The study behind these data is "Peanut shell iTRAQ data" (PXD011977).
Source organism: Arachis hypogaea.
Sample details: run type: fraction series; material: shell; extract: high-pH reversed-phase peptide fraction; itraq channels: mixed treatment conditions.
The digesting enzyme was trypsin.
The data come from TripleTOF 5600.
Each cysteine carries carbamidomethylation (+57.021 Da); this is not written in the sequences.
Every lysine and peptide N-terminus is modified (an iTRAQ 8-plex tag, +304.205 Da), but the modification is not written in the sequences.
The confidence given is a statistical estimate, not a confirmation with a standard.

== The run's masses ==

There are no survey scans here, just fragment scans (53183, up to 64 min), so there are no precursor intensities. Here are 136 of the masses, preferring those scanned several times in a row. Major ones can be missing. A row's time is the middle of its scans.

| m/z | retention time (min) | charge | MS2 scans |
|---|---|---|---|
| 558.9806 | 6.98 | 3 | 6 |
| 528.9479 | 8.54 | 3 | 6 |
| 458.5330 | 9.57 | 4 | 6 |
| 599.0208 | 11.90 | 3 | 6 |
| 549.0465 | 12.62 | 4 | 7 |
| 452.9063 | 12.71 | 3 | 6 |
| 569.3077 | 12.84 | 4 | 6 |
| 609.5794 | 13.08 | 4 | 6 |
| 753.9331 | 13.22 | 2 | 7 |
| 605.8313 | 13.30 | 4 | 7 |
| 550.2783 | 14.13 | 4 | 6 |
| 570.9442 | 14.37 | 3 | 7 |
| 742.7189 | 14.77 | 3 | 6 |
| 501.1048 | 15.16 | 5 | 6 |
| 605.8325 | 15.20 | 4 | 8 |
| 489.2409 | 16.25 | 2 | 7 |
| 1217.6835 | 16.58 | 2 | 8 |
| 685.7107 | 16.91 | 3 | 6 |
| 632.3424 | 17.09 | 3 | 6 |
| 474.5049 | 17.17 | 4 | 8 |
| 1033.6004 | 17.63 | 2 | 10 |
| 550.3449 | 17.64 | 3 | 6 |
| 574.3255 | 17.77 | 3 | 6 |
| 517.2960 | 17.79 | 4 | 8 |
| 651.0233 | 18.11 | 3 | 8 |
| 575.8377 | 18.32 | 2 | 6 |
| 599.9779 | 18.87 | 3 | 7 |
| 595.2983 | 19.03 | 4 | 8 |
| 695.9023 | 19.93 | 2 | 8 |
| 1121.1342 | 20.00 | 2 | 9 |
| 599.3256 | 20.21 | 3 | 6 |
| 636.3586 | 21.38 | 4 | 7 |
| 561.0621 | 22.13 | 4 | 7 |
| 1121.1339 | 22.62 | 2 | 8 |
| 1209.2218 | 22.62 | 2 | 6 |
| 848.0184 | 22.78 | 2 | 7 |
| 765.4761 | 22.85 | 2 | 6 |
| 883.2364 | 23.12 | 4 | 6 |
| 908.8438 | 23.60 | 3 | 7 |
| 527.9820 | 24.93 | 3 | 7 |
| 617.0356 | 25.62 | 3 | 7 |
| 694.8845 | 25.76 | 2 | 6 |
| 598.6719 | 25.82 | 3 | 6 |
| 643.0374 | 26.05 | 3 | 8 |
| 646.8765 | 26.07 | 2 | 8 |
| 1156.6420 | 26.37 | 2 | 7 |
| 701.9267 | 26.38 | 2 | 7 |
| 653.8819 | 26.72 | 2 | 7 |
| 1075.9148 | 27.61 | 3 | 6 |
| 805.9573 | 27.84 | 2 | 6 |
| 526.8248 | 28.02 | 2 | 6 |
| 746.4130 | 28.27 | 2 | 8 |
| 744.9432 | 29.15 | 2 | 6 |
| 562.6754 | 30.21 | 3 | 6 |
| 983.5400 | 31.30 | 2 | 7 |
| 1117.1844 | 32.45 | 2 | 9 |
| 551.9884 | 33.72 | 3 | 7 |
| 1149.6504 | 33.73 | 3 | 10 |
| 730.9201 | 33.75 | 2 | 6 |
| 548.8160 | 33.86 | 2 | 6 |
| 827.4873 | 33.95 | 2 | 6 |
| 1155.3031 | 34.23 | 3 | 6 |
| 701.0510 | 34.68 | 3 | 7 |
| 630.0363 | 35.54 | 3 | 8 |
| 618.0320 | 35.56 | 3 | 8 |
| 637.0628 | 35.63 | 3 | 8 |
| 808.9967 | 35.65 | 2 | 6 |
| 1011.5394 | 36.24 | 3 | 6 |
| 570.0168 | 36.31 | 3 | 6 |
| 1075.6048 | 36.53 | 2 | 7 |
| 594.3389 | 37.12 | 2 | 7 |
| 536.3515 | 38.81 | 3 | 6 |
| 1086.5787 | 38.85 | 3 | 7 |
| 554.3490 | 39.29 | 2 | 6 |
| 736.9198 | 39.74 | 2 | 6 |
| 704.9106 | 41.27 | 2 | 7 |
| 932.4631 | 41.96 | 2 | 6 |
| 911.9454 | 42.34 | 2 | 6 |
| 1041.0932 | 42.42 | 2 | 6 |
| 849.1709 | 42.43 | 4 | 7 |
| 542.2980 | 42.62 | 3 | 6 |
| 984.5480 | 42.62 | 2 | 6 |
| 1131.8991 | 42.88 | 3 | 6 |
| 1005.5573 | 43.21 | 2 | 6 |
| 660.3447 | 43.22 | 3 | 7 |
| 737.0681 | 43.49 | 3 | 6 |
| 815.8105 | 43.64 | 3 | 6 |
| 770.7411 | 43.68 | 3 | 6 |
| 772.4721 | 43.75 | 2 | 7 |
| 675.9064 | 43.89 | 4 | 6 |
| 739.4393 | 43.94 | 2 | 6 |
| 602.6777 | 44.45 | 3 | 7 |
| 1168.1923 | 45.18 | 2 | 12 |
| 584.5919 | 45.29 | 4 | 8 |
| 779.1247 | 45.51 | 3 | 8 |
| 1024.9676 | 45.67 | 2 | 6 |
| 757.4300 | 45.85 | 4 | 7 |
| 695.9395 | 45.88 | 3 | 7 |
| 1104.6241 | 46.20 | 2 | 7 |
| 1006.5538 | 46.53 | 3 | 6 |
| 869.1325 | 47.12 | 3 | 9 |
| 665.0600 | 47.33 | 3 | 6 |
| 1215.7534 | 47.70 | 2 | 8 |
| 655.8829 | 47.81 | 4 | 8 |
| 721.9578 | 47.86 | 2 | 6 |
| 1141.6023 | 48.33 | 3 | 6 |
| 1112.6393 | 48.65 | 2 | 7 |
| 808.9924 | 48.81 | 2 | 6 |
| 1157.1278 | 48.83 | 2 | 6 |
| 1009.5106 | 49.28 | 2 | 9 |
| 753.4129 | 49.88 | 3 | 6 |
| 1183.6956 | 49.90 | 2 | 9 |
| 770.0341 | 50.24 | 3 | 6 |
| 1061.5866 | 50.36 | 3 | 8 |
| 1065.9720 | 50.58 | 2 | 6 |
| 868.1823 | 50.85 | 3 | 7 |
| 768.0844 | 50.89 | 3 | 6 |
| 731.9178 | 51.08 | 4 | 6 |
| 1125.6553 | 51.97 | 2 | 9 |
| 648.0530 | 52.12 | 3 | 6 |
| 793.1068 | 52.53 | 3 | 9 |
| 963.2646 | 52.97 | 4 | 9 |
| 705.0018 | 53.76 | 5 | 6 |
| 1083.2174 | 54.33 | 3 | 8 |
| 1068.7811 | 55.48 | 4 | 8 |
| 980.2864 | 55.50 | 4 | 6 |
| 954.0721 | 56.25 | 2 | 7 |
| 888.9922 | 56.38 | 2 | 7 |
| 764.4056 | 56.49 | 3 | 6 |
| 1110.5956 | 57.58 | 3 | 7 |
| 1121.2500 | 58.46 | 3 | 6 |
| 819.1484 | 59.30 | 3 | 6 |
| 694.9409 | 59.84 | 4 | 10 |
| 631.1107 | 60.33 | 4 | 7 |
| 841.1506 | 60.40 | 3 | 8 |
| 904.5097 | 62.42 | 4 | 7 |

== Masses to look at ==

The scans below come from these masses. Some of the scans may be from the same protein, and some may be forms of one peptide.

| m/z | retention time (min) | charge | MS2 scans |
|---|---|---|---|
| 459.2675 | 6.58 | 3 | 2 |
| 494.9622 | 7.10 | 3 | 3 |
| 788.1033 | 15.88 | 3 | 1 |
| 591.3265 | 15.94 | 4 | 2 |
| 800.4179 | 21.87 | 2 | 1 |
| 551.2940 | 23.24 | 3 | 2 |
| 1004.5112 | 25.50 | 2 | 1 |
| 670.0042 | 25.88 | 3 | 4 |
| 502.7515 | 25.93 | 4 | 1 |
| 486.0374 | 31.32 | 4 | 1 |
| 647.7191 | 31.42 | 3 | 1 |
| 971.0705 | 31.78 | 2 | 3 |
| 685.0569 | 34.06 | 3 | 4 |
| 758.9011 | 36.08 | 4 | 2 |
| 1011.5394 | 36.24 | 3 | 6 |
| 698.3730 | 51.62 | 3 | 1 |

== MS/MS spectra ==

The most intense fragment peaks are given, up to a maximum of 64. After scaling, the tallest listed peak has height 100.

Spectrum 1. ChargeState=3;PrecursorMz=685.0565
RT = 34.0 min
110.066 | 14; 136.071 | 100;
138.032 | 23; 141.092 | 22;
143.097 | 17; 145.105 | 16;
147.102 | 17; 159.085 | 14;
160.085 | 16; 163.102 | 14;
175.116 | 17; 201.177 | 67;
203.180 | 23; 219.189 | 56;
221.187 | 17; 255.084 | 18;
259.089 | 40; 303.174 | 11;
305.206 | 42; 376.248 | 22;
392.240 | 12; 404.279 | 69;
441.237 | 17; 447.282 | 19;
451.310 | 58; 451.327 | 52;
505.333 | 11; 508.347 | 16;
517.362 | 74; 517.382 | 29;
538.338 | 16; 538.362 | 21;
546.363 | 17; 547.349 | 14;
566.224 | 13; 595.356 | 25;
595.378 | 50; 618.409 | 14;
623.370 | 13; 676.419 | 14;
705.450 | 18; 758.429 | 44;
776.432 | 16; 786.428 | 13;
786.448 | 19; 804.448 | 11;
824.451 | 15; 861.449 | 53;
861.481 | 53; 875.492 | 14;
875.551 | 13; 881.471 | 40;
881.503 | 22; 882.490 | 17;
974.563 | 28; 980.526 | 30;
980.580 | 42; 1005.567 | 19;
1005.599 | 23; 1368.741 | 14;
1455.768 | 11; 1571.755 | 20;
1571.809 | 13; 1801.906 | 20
Putative peptide: SIISWNYVYDGK (90%)
From: Bet v I/Major latex protein domain-containing protein (Ahy_A09g045792, A0A445BN93)
Ion assignments:
392.240 → b1
451.310 → y1
505.333 → b2
508.347 → y2
618.409 → b3
623.370 → y3
705.450 → b4
786.428 → y4
1005.567 → b6

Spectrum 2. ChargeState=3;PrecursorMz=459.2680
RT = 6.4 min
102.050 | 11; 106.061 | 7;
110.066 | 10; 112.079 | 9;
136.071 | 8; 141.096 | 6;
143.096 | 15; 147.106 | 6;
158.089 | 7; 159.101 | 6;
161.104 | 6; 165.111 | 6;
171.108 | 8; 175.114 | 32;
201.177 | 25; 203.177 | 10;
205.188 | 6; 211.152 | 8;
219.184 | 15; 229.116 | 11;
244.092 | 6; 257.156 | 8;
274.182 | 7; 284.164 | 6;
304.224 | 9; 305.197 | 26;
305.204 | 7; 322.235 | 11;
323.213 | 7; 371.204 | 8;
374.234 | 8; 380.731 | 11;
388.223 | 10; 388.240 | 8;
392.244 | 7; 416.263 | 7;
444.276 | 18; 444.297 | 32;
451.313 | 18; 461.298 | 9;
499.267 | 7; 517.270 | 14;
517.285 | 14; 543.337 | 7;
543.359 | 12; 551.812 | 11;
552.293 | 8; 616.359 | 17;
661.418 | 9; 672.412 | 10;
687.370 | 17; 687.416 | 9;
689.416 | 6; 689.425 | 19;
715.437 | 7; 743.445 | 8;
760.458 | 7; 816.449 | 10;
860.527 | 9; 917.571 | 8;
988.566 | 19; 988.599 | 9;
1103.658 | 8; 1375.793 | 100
Putative peptide: RVEAVENVR (99%)
From: urease (Ahy_A10g050566, A0A445B9Q6)
Ion assignments:
158.089 → y1-NH3
257.156 → y2-NH3
274.182 → y2
371.204 → y3-NH3
380.731 → b4^2
388.223 → y3
499.267 → y4-H2O
517.270 → y4
543.359 → b2-NH3
551.812 → b7^2
661.418 → a3
687.370 → y6
689.425 → b3
743.445 → b4-NH3
760.458 → b4
988.566 → b6
1375.793 → precursor

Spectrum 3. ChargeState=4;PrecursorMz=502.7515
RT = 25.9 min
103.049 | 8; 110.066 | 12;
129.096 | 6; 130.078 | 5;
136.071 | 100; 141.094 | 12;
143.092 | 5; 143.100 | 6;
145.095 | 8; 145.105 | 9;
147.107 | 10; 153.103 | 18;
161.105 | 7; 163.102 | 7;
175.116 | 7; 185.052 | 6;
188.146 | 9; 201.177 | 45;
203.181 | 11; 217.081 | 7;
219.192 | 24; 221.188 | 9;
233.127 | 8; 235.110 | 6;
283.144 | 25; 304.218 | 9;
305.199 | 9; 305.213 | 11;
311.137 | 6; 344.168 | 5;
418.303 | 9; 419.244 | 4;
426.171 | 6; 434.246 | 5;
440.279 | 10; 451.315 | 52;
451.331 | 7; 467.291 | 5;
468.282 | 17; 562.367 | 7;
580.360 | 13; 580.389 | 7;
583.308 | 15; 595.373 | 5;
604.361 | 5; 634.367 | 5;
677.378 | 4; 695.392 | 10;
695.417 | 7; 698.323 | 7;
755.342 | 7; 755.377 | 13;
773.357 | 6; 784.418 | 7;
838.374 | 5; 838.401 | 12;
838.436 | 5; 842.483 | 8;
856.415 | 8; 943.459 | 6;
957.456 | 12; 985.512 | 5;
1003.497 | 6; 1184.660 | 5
Putative peptide: YDDGTFYFDEK (99%)
From: Dolichyl-diphosphooligosaccharide--protein glycosyltransferase subunit 2 (Ahy_A06g027778, A0A445CPR3)
Ion assignments:
305.213 → intact tag
426.171 → internal YFD
440.279 → a1
451.315 → y1
468.282 → b1
580.360 → y2
583.308 → b2
677.378 → y3-H2O
695.392 → y3
698.323 → b3
755.342 → b4
838.401 → b5-H2O
856.415 → b5

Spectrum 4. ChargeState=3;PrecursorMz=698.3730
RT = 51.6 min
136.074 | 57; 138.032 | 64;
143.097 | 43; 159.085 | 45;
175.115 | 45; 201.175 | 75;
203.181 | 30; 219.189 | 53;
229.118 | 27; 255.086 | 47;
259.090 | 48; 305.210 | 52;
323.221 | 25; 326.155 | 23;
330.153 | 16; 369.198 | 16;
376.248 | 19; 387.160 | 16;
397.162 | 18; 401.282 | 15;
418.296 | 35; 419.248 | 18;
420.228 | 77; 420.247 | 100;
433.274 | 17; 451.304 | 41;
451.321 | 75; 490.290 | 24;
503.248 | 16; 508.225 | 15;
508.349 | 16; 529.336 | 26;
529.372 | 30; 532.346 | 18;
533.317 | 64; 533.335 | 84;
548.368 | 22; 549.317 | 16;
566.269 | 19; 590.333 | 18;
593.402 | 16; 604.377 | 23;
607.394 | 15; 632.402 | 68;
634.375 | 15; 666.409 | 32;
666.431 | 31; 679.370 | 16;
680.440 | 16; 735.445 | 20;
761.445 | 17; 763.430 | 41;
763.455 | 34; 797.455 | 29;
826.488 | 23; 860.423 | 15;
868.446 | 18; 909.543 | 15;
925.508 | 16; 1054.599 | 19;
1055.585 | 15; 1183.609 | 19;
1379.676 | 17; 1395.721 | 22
Putative peptide: DIVMFEEQMHQLLR (99%)
From: Transcription factor VOZ1 (Ahy_B08g093410, A0A444Y645)
Ion assignments:
401.282 → y3
420.247 → b1
529.336 → y4
533.317 → b2
632.402 → b3
666.409 → y5
735.445 → a4
763.430 → b4
797.455 → y6
925.508 → y7
1183.609 → y9

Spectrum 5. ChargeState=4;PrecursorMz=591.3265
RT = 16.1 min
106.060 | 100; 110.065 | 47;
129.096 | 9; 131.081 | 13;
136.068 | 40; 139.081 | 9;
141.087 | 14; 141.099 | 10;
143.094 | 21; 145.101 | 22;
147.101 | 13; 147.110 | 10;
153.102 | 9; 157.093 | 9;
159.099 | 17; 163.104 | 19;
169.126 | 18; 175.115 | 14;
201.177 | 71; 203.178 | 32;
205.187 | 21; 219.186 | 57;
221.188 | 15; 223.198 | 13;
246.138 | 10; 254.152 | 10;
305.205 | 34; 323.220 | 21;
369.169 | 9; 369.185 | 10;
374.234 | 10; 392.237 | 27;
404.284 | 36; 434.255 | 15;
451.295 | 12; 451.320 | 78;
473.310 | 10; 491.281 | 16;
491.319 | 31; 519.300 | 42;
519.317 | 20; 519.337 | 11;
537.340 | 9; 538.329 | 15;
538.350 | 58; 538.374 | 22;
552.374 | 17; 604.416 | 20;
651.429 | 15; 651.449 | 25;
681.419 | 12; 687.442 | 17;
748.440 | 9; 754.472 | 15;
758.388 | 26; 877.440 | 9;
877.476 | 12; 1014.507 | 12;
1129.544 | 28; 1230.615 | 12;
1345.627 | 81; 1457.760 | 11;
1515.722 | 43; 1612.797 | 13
Putative peptide: VN[Deamidated]AGTEHDTDLGPVISK (98%)
From: methylmalonate-semialdehyde dehydrogenase (CoA acylating) (Ahy_B03g063331, A0A444ZX37)
Ion assignments:
254.152 → internal GPV
404.284 → b1
451.320 → y1
491.319 → a2
519.300 → b2
538.350 → y2
651.429 → y3
877.440 → b6
1014.507 → b7
1129.544 → b8
1230.615 → b9
1345.627 → b10
1515.722 → b12
1612.797 → b13

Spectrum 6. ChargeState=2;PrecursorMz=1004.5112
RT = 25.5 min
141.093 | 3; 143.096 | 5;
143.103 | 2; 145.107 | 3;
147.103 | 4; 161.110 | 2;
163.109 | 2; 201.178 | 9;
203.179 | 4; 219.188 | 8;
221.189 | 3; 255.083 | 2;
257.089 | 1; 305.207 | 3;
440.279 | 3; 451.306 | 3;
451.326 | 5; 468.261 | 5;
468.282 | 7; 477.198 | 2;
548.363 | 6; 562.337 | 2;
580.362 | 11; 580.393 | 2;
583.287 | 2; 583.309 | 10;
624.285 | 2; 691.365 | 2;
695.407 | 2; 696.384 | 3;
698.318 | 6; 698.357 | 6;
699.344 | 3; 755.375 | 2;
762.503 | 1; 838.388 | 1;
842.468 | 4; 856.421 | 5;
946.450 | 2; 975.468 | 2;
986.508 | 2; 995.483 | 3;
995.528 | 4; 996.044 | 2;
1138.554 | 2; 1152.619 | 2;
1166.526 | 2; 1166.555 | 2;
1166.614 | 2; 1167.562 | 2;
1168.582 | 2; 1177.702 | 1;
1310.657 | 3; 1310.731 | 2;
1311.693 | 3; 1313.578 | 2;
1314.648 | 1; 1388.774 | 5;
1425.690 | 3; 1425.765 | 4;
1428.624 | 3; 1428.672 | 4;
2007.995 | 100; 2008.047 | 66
Same neutral mass as scan 3, at another charge and at about the same time. Shared peaks include scan 3's b1, b2, b3, y1 and y2.
Putative peptide: YDDGTFYFDEK (99%)
From: Dolichyl-diphosphooligosaccharide--protein glycosyltransferase subunit 2 (Ahy_A06g027778, A0A445CPR3)
Ion assignments:
440.279 → a1
451.326 → y1
468.282 → b1
580.362 → y2
583.309 → b2
698.318 → b3
838.388 → b5-H2O
842.468 → y4
995.483 → precursor-H2O^2
1166.526 → b7
1310.657 → y8
1313.578 → b8
1425.690 → y9
1428.624 → b9
2007.995 → precursor

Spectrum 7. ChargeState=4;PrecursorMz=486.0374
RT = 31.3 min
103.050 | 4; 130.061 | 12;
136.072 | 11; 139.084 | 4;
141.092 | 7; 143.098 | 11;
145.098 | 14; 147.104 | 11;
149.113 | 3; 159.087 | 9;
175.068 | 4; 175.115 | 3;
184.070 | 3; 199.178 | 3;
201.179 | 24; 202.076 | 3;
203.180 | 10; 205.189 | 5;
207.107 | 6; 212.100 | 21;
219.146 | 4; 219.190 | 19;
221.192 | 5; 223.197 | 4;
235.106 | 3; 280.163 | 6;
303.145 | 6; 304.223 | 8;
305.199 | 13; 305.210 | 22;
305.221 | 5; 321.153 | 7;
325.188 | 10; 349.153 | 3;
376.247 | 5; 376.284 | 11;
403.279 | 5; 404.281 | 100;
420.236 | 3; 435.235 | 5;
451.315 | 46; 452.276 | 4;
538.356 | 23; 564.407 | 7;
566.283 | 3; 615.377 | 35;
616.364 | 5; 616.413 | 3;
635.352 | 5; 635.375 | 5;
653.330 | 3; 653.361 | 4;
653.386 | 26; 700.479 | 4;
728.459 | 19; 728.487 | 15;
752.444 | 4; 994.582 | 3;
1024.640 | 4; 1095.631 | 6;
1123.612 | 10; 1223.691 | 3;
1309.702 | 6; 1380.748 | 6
Putative peptide: VPNLIGGSFVDSK (99%)
From: methylmalonate-semialdehyde dehydrogenase (CoA acylating) (Ahy_B03g063331, A0A444ZX37)
Ion assignments:
235.106 → internal SF
325.188 → internal PNL
349.153 → internal GGSF
376.284 → a1
404.281 → b1
451.315 → y1
538.356 → y2
615.377 → b3
635.375 → y3-H2O
653.386 → y3
728.459 → b4
752.444 → y4

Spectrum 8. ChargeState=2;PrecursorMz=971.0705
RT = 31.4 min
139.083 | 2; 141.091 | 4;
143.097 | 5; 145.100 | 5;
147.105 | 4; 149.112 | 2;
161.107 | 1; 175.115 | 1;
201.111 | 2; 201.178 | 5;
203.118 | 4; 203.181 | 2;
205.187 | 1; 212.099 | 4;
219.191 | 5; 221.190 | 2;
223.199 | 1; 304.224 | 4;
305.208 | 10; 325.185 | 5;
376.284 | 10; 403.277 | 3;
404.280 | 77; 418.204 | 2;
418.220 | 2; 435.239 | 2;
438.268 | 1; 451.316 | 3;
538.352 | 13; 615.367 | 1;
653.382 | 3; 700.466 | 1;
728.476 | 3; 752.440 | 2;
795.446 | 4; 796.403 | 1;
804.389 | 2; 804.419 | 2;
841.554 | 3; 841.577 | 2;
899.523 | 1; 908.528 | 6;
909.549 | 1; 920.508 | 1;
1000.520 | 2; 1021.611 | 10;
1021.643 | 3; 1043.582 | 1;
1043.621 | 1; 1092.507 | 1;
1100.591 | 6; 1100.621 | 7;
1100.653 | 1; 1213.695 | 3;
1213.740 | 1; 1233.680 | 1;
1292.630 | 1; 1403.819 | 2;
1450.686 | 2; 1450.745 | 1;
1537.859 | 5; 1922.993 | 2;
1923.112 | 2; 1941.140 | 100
The same neutral mass as scan 7, in a different charge state and at about the same time. The peaks in common include scan 7's b1, b3, y1, y2, y3 and y4.
Putative peptide: VPNLIGGSFVDSK (99%)
From: methylmalonate-semialdehyde dehydrogenase (CoA acylating) (Ahy_B03g063331, A0A444ZX37)
Ion assignments:
376.284 → a1
404.280 → b1
451.316 → y1
538.352 → y2
615.367 → b3
653.382 → y3
752.440 → y4
841.554 → b5
899.523 → y5
1043.582 → y7
1100.591 → y8
1213.695 → y9
1537.859 → y12
1941.140 → precursor

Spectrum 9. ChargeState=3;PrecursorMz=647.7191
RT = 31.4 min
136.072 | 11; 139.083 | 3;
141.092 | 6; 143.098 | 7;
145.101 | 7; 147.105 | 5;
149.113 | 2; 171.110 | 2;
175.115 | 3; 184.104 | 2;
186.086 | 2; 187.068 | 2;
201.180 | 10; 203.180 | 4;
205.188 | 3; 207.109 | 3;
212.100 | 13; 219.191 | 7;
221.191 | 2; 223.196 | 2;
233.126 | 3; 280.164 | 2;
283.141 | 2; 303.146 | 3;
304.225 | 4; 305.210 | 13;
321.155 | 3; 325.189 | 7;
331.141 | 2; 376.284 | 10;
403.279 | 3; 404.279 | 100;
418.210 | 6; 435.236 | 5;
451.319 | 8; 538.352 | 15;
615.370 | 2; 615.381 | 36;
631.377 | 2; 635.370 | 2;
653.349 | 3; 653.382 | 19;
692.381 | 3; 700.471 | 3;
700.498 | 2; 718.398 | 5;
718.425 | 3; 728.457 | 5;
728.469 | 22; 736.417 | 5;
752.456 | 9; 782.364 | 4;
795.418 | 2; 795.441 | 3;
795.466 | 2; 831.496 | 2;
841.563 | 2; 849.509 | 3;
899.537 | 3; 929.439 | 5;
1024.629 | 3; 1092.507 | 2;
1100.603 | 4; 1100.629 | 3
The same neutral mass as scan 8, at another charge and at about the same time. Shared peaks include that scan's b1, b3, b5, y1, y2, y3, y4 and y8.
Putative peptide: VPNLIGGSFVDSK (99%)
From: methylmalonate-semialdehyde dehydrogenase (CoA acylating) (Ahy_B03g063331, A0A444ZX37)
Ion assignments:
325.189 → internal PNL
376.284 → a1
404.279 → b1
451.319 → y1
538.352 → y2
615.381 → b3
635.370 → y3-H2O
653.382 → y3
700.471 → a4
728.457 → b4
752.456 → y4
841.563 → b5
1024.629 → b8-H2O
1100.603 → y8

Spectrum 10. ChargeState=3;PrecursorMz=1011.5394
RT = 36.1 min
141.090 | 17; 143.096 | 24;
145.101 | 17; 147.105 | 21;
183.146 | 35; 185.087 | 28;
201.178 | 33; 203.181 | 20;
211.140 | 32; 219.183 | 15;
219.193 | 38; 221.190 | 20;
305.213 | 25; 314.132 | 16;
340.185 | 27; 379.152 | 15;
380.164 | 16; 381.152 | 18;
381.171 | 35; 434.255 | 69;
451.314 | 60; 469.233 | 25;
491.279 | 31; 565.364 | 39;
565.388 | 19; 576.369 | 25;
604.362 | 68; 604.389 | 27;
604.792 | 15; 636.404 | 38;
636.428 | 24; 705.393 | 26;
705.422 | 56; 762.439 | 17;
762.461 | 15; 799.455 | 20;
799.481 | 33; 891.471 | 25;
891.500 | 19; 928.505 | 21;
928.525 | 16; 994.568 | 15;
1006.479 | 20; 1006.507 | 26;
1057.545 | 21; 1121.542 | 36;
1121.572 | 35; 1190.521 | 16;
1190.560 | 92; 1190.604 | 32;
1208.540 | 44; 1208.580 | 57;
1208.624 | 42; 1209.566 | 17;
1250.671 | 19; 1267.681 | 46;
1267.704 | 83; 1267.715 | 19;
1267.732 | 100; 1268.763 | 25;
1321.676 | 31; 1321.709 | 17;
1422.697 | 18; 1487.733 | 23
Putative peptide: EGITGEDDSLTTEIPLEEYANK (99%)
From: urease (Ahy_A10g050566, A0A445B9Q6)
Ion assignments:
305.213 → intact tag
340.185 → internal EIP
434.255 → b1
451.314 → y1
469.233 → internal PLEE
491.279 → b2
565.364 → y2
576.369 → a3
604.362 → b3
636.404 → y3
705.422 → b4
762.439 → b5
799.455 → y4
891.471 → b6
928.505 → y5
1006.507 → b7
1057.545 → y6
1121.542 → b8
1190.560 → b9-H2O
1208.540 → b9
1250.671 → y8-NH3
1267.681 → y8
1422.697 → b11

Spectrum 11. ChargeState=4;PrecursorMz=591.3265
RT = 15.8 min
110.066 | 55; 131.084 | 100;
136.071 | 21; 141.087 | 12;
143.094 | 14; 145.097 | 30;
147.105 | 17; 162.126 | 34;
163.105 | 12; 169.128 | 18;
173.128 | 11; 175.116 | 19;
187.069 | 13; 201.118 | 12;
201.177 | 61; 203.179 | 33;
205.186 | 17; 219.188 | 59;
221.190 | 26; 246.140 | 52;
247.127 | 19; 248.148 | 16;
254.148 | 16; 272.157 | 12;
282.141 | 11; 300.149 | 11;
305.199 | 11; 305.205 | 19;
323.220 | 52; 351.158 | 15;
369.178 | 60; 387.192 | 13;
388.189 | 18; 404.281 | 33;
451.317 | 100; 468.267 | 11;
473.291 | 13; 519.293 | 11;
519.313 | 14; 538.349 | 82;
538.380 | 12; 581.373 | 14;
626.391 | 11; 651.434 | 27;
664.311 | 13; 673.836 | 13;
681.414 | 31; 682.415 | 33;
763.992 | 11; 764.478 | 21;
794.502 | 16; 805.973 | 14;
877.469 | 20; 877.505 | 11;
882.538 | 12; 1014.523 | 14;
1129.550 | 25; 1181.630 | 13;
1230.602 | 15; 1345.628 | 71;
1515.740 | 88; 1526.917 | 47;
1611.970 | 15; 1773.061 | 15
Same precursor as scan 5 and at about the same time. Recurring here: that scan's b7, b8, b9, b10, b12, y1, y2 and y3.
Putative peptide: VN[Deamidated]AGTEHDTDLGPVISK (99%)
From: methylmalonate-semialdehyde dehydrogenase (CoA acylating) (Ahy_B03g063331, A0A444ZX37)
Ion assignments:
387.192 → internal TDLG
404.281 → b1
451.317 → y1
519.313 → b2
538.349 → y2
651.434 → y3
664.311 → b10-H2O^2
877.469 → b6
1014.523 → b7
1129.550 → b8
1230.602 → b9
1345.628 → b10
1515.740 → b12

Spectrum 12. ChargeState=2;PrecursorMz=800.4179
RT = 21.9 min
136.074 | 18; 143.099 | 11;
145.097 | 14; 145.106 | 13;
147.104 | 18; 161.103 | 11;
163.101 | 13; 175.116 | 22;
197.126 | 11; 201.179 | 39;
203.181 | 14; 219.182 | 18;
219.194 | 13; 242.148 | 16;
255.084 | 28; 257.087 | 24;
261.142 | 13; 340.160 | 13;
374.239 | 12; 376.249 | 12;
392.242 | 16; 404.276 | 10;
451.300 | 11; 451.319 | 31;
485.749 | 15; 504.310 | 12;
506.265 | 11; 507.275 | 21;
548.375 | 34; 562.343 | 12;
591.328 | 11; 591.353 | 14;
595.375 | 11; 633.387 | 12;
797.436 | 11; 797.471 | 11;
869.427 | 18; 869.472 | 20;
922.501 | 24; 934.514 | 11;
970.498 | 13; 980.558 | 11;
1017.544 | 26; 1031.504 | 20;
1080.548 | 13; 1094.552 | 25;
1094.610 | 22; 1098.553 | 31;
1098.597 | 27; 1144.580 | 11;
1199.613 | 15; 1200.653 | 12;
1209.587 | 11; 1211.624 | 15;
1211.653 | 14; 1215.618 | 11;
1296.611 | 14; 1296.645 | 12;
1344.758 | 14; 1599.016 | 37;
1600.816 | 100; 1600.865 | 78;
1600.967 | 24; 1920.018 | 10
Putative peptide: AGASYDTQIQLE (90%)
From: Expansin-like B8 (Ahy_Scaffold1g107067, A0A444WUE6)
Ion assignments:
136.074 → Imm-Y
261.142 → y2
376.249 → b1
504.310 → b3
869.427 → b6
1080.548 → b8-H2O
1098.553 → b8
1211.624 → b9

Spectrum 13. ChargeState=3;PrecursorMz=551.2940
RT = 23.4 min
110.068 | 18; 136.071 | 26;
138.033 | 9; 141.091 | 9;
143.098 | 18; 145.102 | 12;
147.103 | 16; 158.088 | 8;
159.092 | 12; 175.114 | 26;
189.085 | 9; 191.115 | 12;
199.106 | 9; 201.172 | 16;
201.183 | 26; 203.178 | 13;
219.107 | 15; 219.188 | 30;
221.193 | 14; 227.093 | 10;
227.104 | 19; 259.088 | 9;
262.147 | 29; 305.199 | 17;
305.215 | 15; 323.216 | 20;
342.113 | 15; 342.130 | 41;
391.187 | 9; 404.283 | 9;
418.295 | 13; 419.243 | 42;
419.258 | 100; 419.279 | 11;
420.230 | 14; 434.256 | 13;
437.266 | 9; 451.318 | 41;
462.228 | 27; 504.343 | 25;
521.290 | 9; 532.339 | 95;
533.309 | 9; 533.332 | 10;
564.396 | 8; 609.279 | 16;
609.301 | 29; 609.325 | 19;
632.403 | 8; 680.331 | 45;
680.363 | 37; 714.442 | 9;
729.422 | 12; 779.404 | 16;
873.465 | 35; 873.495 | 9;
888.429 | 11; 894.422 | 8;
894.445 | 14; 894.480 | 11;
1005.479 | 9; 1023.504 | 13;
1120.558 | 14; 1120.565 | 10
Putative peptide: NIPEDVAFAESR (99%)
From: urease (Ahy_A10g050566, A0A445B9Q6)
Ion assignments:
262.147 → y2
342.130 → internal PED
391.187 → y3
419.258 → b1
462.228 → y4
504.343 → a2
532.339 → b2
609.301 → y5
680.331 → y6
779.404 → y7
873.465 → b5
894.422 → y8
1005.479 → y9-H2O

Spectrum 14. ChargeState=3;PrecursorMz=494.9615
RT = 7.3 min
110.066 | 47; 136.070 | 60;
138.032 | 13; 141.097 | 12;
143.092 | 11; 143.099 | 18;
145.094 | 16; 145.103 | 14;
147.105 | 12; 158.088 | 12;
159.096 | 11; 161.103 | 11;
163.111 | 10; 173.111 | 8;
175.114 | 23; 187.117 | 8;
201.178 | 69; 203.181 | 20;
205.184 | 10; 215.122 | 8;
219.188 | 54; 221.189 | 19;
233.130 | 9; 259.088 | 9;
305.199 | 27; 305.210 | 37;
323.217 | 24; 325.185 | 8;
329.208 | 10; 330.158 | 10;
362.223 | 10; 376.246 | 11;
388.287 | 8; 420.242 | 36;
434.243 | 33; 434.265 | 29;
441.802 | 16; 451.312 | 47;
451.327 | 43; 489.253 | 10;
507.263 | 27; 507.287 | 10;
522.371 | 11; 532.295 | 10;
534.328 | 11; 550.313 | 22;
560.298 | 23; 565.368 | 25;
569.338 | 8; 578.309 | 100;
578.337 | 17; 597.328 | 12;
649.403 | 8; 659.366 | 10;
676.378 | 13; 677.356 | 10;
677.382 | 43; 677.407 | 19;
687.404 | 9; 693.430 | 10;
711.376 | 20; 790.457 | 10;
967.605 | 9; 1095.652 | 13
Putative peptide: DSAVIQNK (99%)
From: Dolichyl-diphosphooligosaccharide--protein glycosyltransferase subunit 2 (Ahy_A06g027778, A0A445CPR3)
Ion assignments:
420.242 → b1
451.312 → y1
489.253 → b2-H2O
507.263 → b2
550.313 → a3
560.298 → b3-H2O
565.368 → y2
578.309 → b3
659.366 → b4-H2O
677.382 → b4
693.430 → y3
790.457 → b5

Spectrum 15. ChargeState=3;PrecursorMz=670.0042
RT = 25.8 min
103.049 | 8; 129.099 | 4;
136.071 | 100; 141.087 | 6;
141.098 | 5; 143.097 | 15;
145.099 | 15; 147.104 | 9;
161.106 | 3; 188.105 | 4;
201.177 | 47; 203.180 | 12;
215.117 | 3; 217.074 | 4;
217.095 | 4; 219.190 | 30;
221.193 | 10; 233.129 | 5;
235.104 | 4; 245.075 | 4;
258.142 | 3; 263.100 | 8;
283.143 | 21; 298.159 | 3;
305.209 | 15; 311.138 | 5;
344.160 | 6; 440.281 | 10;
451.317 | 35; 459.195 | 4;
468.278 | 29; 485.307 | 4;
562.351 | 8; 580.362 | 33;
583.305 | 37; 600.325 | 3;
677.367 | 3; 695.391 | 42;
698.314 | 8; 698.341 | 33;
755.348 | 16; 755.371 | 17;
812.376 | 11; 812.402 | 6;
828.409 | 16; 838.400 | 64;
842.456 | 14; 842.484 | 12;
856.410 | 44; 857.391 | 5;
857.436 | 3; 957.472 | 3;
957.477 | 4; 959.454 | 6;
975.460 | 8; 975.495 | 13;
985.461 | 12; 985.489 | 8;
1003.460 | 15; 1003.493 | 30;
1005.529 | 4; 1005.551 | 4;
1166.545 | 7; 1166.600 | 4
Same neutral mass as scan 3, in a different charge state and at about the same time. Recurring here: scan 3's b1, b2, b4, b5, y1, y2 and y3.
Putative peptide: YDDGTFYFDEK (99%)
From: Dolichyl-diphosphooligosaccharide--protein glycosyltransferase subunit 2 (Ahy_A06g027778, A0A445CPR3)
Ion assignments:
283.143 → internal FY-CO
311.138 → internal FY
440.281 → a1
451.317 → y1
468.278 → b1
562.351 → y2-H2O
580.362 → y2
583.305 → b2
677.367 → y3-H2O
695.391 → y3
698.341 → b3
755.348 → b4
828.409 → a5
838.400 → b5-H2O
842.456 → y4
856.410 → b5
985.461 → b6-H2O
1003.460 → b6
1005.529 → y5
1166.545 → b7

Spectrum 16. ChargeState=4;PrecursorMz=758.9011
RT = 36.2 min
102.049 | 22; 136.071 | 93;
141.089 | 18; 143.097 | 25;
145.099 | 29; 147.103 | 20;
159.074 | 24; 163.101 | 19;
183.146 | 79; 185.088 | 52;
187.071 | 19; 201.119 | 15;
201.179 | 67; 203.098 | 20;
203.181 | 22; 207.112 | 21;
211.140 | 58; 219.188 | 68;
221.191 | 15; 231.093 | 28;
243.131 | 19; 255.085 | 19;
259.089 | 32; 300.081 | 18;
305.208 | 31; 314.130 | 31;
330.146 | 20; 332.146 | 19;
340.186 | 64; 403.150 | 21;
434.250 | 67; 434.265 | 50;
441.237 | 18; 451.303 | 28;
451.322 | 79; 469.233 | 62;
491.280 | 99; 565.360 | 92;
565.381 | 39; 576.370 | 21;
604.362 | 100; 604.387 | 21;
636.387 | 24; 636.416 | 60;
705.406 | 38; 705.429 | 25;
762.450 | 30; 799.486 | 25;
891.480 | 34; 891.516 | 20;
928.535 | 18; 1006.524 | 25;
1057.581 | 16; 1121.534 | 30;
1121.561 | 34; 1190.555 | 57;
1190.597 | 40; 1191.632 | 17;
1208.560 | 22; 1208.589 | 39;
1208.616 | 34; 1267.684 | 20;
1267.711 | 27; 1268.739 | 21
The same neutral mass as scan 10, in a different charge state and at about the same time. Shared peaks include that scan's b3, b4, b6, b8, b9, y1, y2 and y8.
Putative peptide: EGITGEDDSLTTEIPLEEYANK (99%)
From: urease (Ahy_A10g050566, A0A445B9Q6)
Ion assignments:
332.146 → internal TTE
340.186 → internal EIP
403.150 → internal TGED
434.250 → b1
441.237 → internal TEIP
451.322 → y1
469.233 → internal PLEE
491.280 → b2
565.360 → y2
576.370 → a3
604.362 → b3
636.387 → y3
705.406 → b4
891.480 → b6
1121.534 → b8
1190.555 → b9-H2O
1208.560 → b9
1267.684 → y8

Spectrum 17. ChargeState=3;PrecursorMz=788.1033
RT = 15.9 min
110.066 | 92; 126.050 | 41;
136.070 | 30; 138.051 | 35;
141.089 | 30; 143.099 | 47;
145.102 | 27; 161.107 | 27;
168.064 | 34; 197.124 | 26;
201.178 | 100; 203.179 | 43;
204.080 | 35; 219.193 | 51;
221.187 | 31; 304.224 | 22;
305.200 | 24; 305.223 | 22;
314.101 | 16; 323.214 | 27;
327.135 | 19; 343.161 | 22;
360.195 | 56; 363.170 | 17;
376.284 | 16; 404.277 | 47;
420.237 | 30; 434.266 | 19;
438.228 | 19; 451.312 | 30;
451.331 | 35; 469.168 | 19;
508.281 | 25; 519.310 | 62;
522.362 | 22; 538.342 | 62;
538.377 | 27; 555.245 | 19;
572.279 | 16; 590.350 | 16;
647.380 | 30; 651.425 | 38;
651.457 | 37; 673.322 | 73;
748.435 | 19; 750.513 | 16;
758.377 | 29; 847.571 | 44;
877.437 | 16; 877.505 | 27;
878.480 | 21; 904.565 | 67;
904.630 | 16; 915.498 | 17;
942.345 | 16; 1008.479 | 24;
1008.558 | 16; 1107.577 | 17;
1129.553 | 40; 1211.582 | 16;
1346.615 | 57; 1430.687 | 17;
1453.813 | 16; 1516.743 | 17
Same neutral mass as scan 5, at another charge and at about the same time. The peaks in common include that scan's b1, b2, b8, y1, y2 and y3.
Putative peptide: VN[Deamidated]AGTEHDTDLGPVISK (99%)
From: methylmalonate-semialdehyde dehydrogenase (CoA acylating) (Ahy_B03g063331, A0A444ZX37)
Ion assignments:
376.284 → a1
404.277 → b1
451.312 → y1
469.168 → internal HDTD
519.310 → b2
538.342 → y2
590.350 → b3
647.380 → b4
651.425 → y3
673.322 → b10^2
750.513 → y4
758.377 → b12^2
847.571 → y5
904.565 → y6
1129.553 → b8

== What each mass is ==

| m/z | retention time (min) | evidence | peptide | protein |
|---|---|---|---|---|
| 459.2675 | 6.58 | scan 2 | RVEAVENVR | urease (A0A445B9Q6) |
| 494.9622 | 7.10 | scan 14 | DSAVIQNK | Dolichyl-diphosphooligosaccharide--protein glycosyltransferase subunit 2 (A0A445CPR3) |
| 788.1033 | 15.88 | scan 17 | VN[Deamidated]AGTEHDTDLGPVISK | methylmalonate-semialdehyde dehydrogenase (CoA acylating) (A0A444ZX37) |
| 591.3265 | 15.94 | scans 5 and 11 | VN[Deamidated]AGTEHDTDLGPVISK | methylmalonate-semialdehyde dehydrogenase (CoA acylating) (A0A444ZX37) |
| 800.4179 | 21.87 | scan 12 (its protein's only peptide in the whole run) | AGASYDTQIQLE | Expansin-like B8 (A0A444WUE6) (rests on one peptide) |
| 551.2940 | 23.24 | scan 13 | NIPEDVAFAESR | urease (A0A445B9Q6) |
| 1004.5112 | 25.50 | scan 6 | YDDGTFYFDEK | Dolichyl-diphosphooligosaccharide--protein glycosyltransferase subunit 2 (A0A445CPR3) |
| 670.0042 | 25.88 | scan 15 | YDDGTFYFDEK | Dolichyl-diphosphooligosaccharide--protein glycosyltransferase subunit 2 (A0A445CPR3) |
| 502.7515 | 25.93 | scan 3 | YDDGTFYFDEK | Dolichyl-diphosphooligosaccharide--protein glycosyltransferase subunit 2 (A0A445CPR3) |
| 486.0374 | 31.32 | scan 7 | VPNLIGGSFVDSK | methylmalonate-semialdehyde dehydrogenase (CoA acylating) (A0A444ZX37) |
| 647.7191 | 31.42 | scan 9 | VPNLIGGSFVDSK | methylmalonate-semialdehyde dehydrogenase (CoA acylating) (A0A444ZX37) |
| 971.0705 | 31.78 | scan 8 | VPNLIGGSFVDSK | methylmalonate-semialdehyde dehydrogenase (CoA acylating) (A0A444ZX37) |
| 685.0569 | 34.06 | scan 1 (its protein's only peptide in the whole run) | SIISWNYVYDGK | Bet v I/Major latex protein domain-containing protein (A0A445BN93) (rests on one peptide) |
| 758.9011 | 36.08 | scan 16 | EGITGEDDSLTTEIPLEEYANK | urease (A0A445B9Q6) |
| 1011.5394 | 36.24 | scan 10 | EGITGEDDSLTTEIPLEEYANK | urease (A0A445B9Q6) |
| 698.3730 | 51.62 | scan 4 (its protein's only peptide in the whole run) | DIVMFEEQMHQLLR | Transcription factor VOZ1 (A0A444Y645) (rests on one peptide) |

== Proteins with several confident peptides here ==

- Scans 2, 10, 13 and 16: 3 peptides of urease (Ahy_A10g050566, A0A445B9Q6). These scans cover residues 311-332, 661-672 and 848-856 of its 905 residues.
- Scans 3, 6, 14 and 15: 2 peptides of Dolichyl-diphosphooligosaccharide--protein glycosyltransferase subunit 2 (Ahy_A06g027778, A0A445CPR3). These scans cover residues 231-241 and 376-383 of its 710 residues.
- Scans 5, 7, 8, 9, 11 and 17: 2 peptides of methylmalonate-semialdehyde dehydrogenase (CoA acylating) (Ahy_B03g063331, A0A444ZX37). These scans cover residues 43-55 and 348-364 of its 539 residues.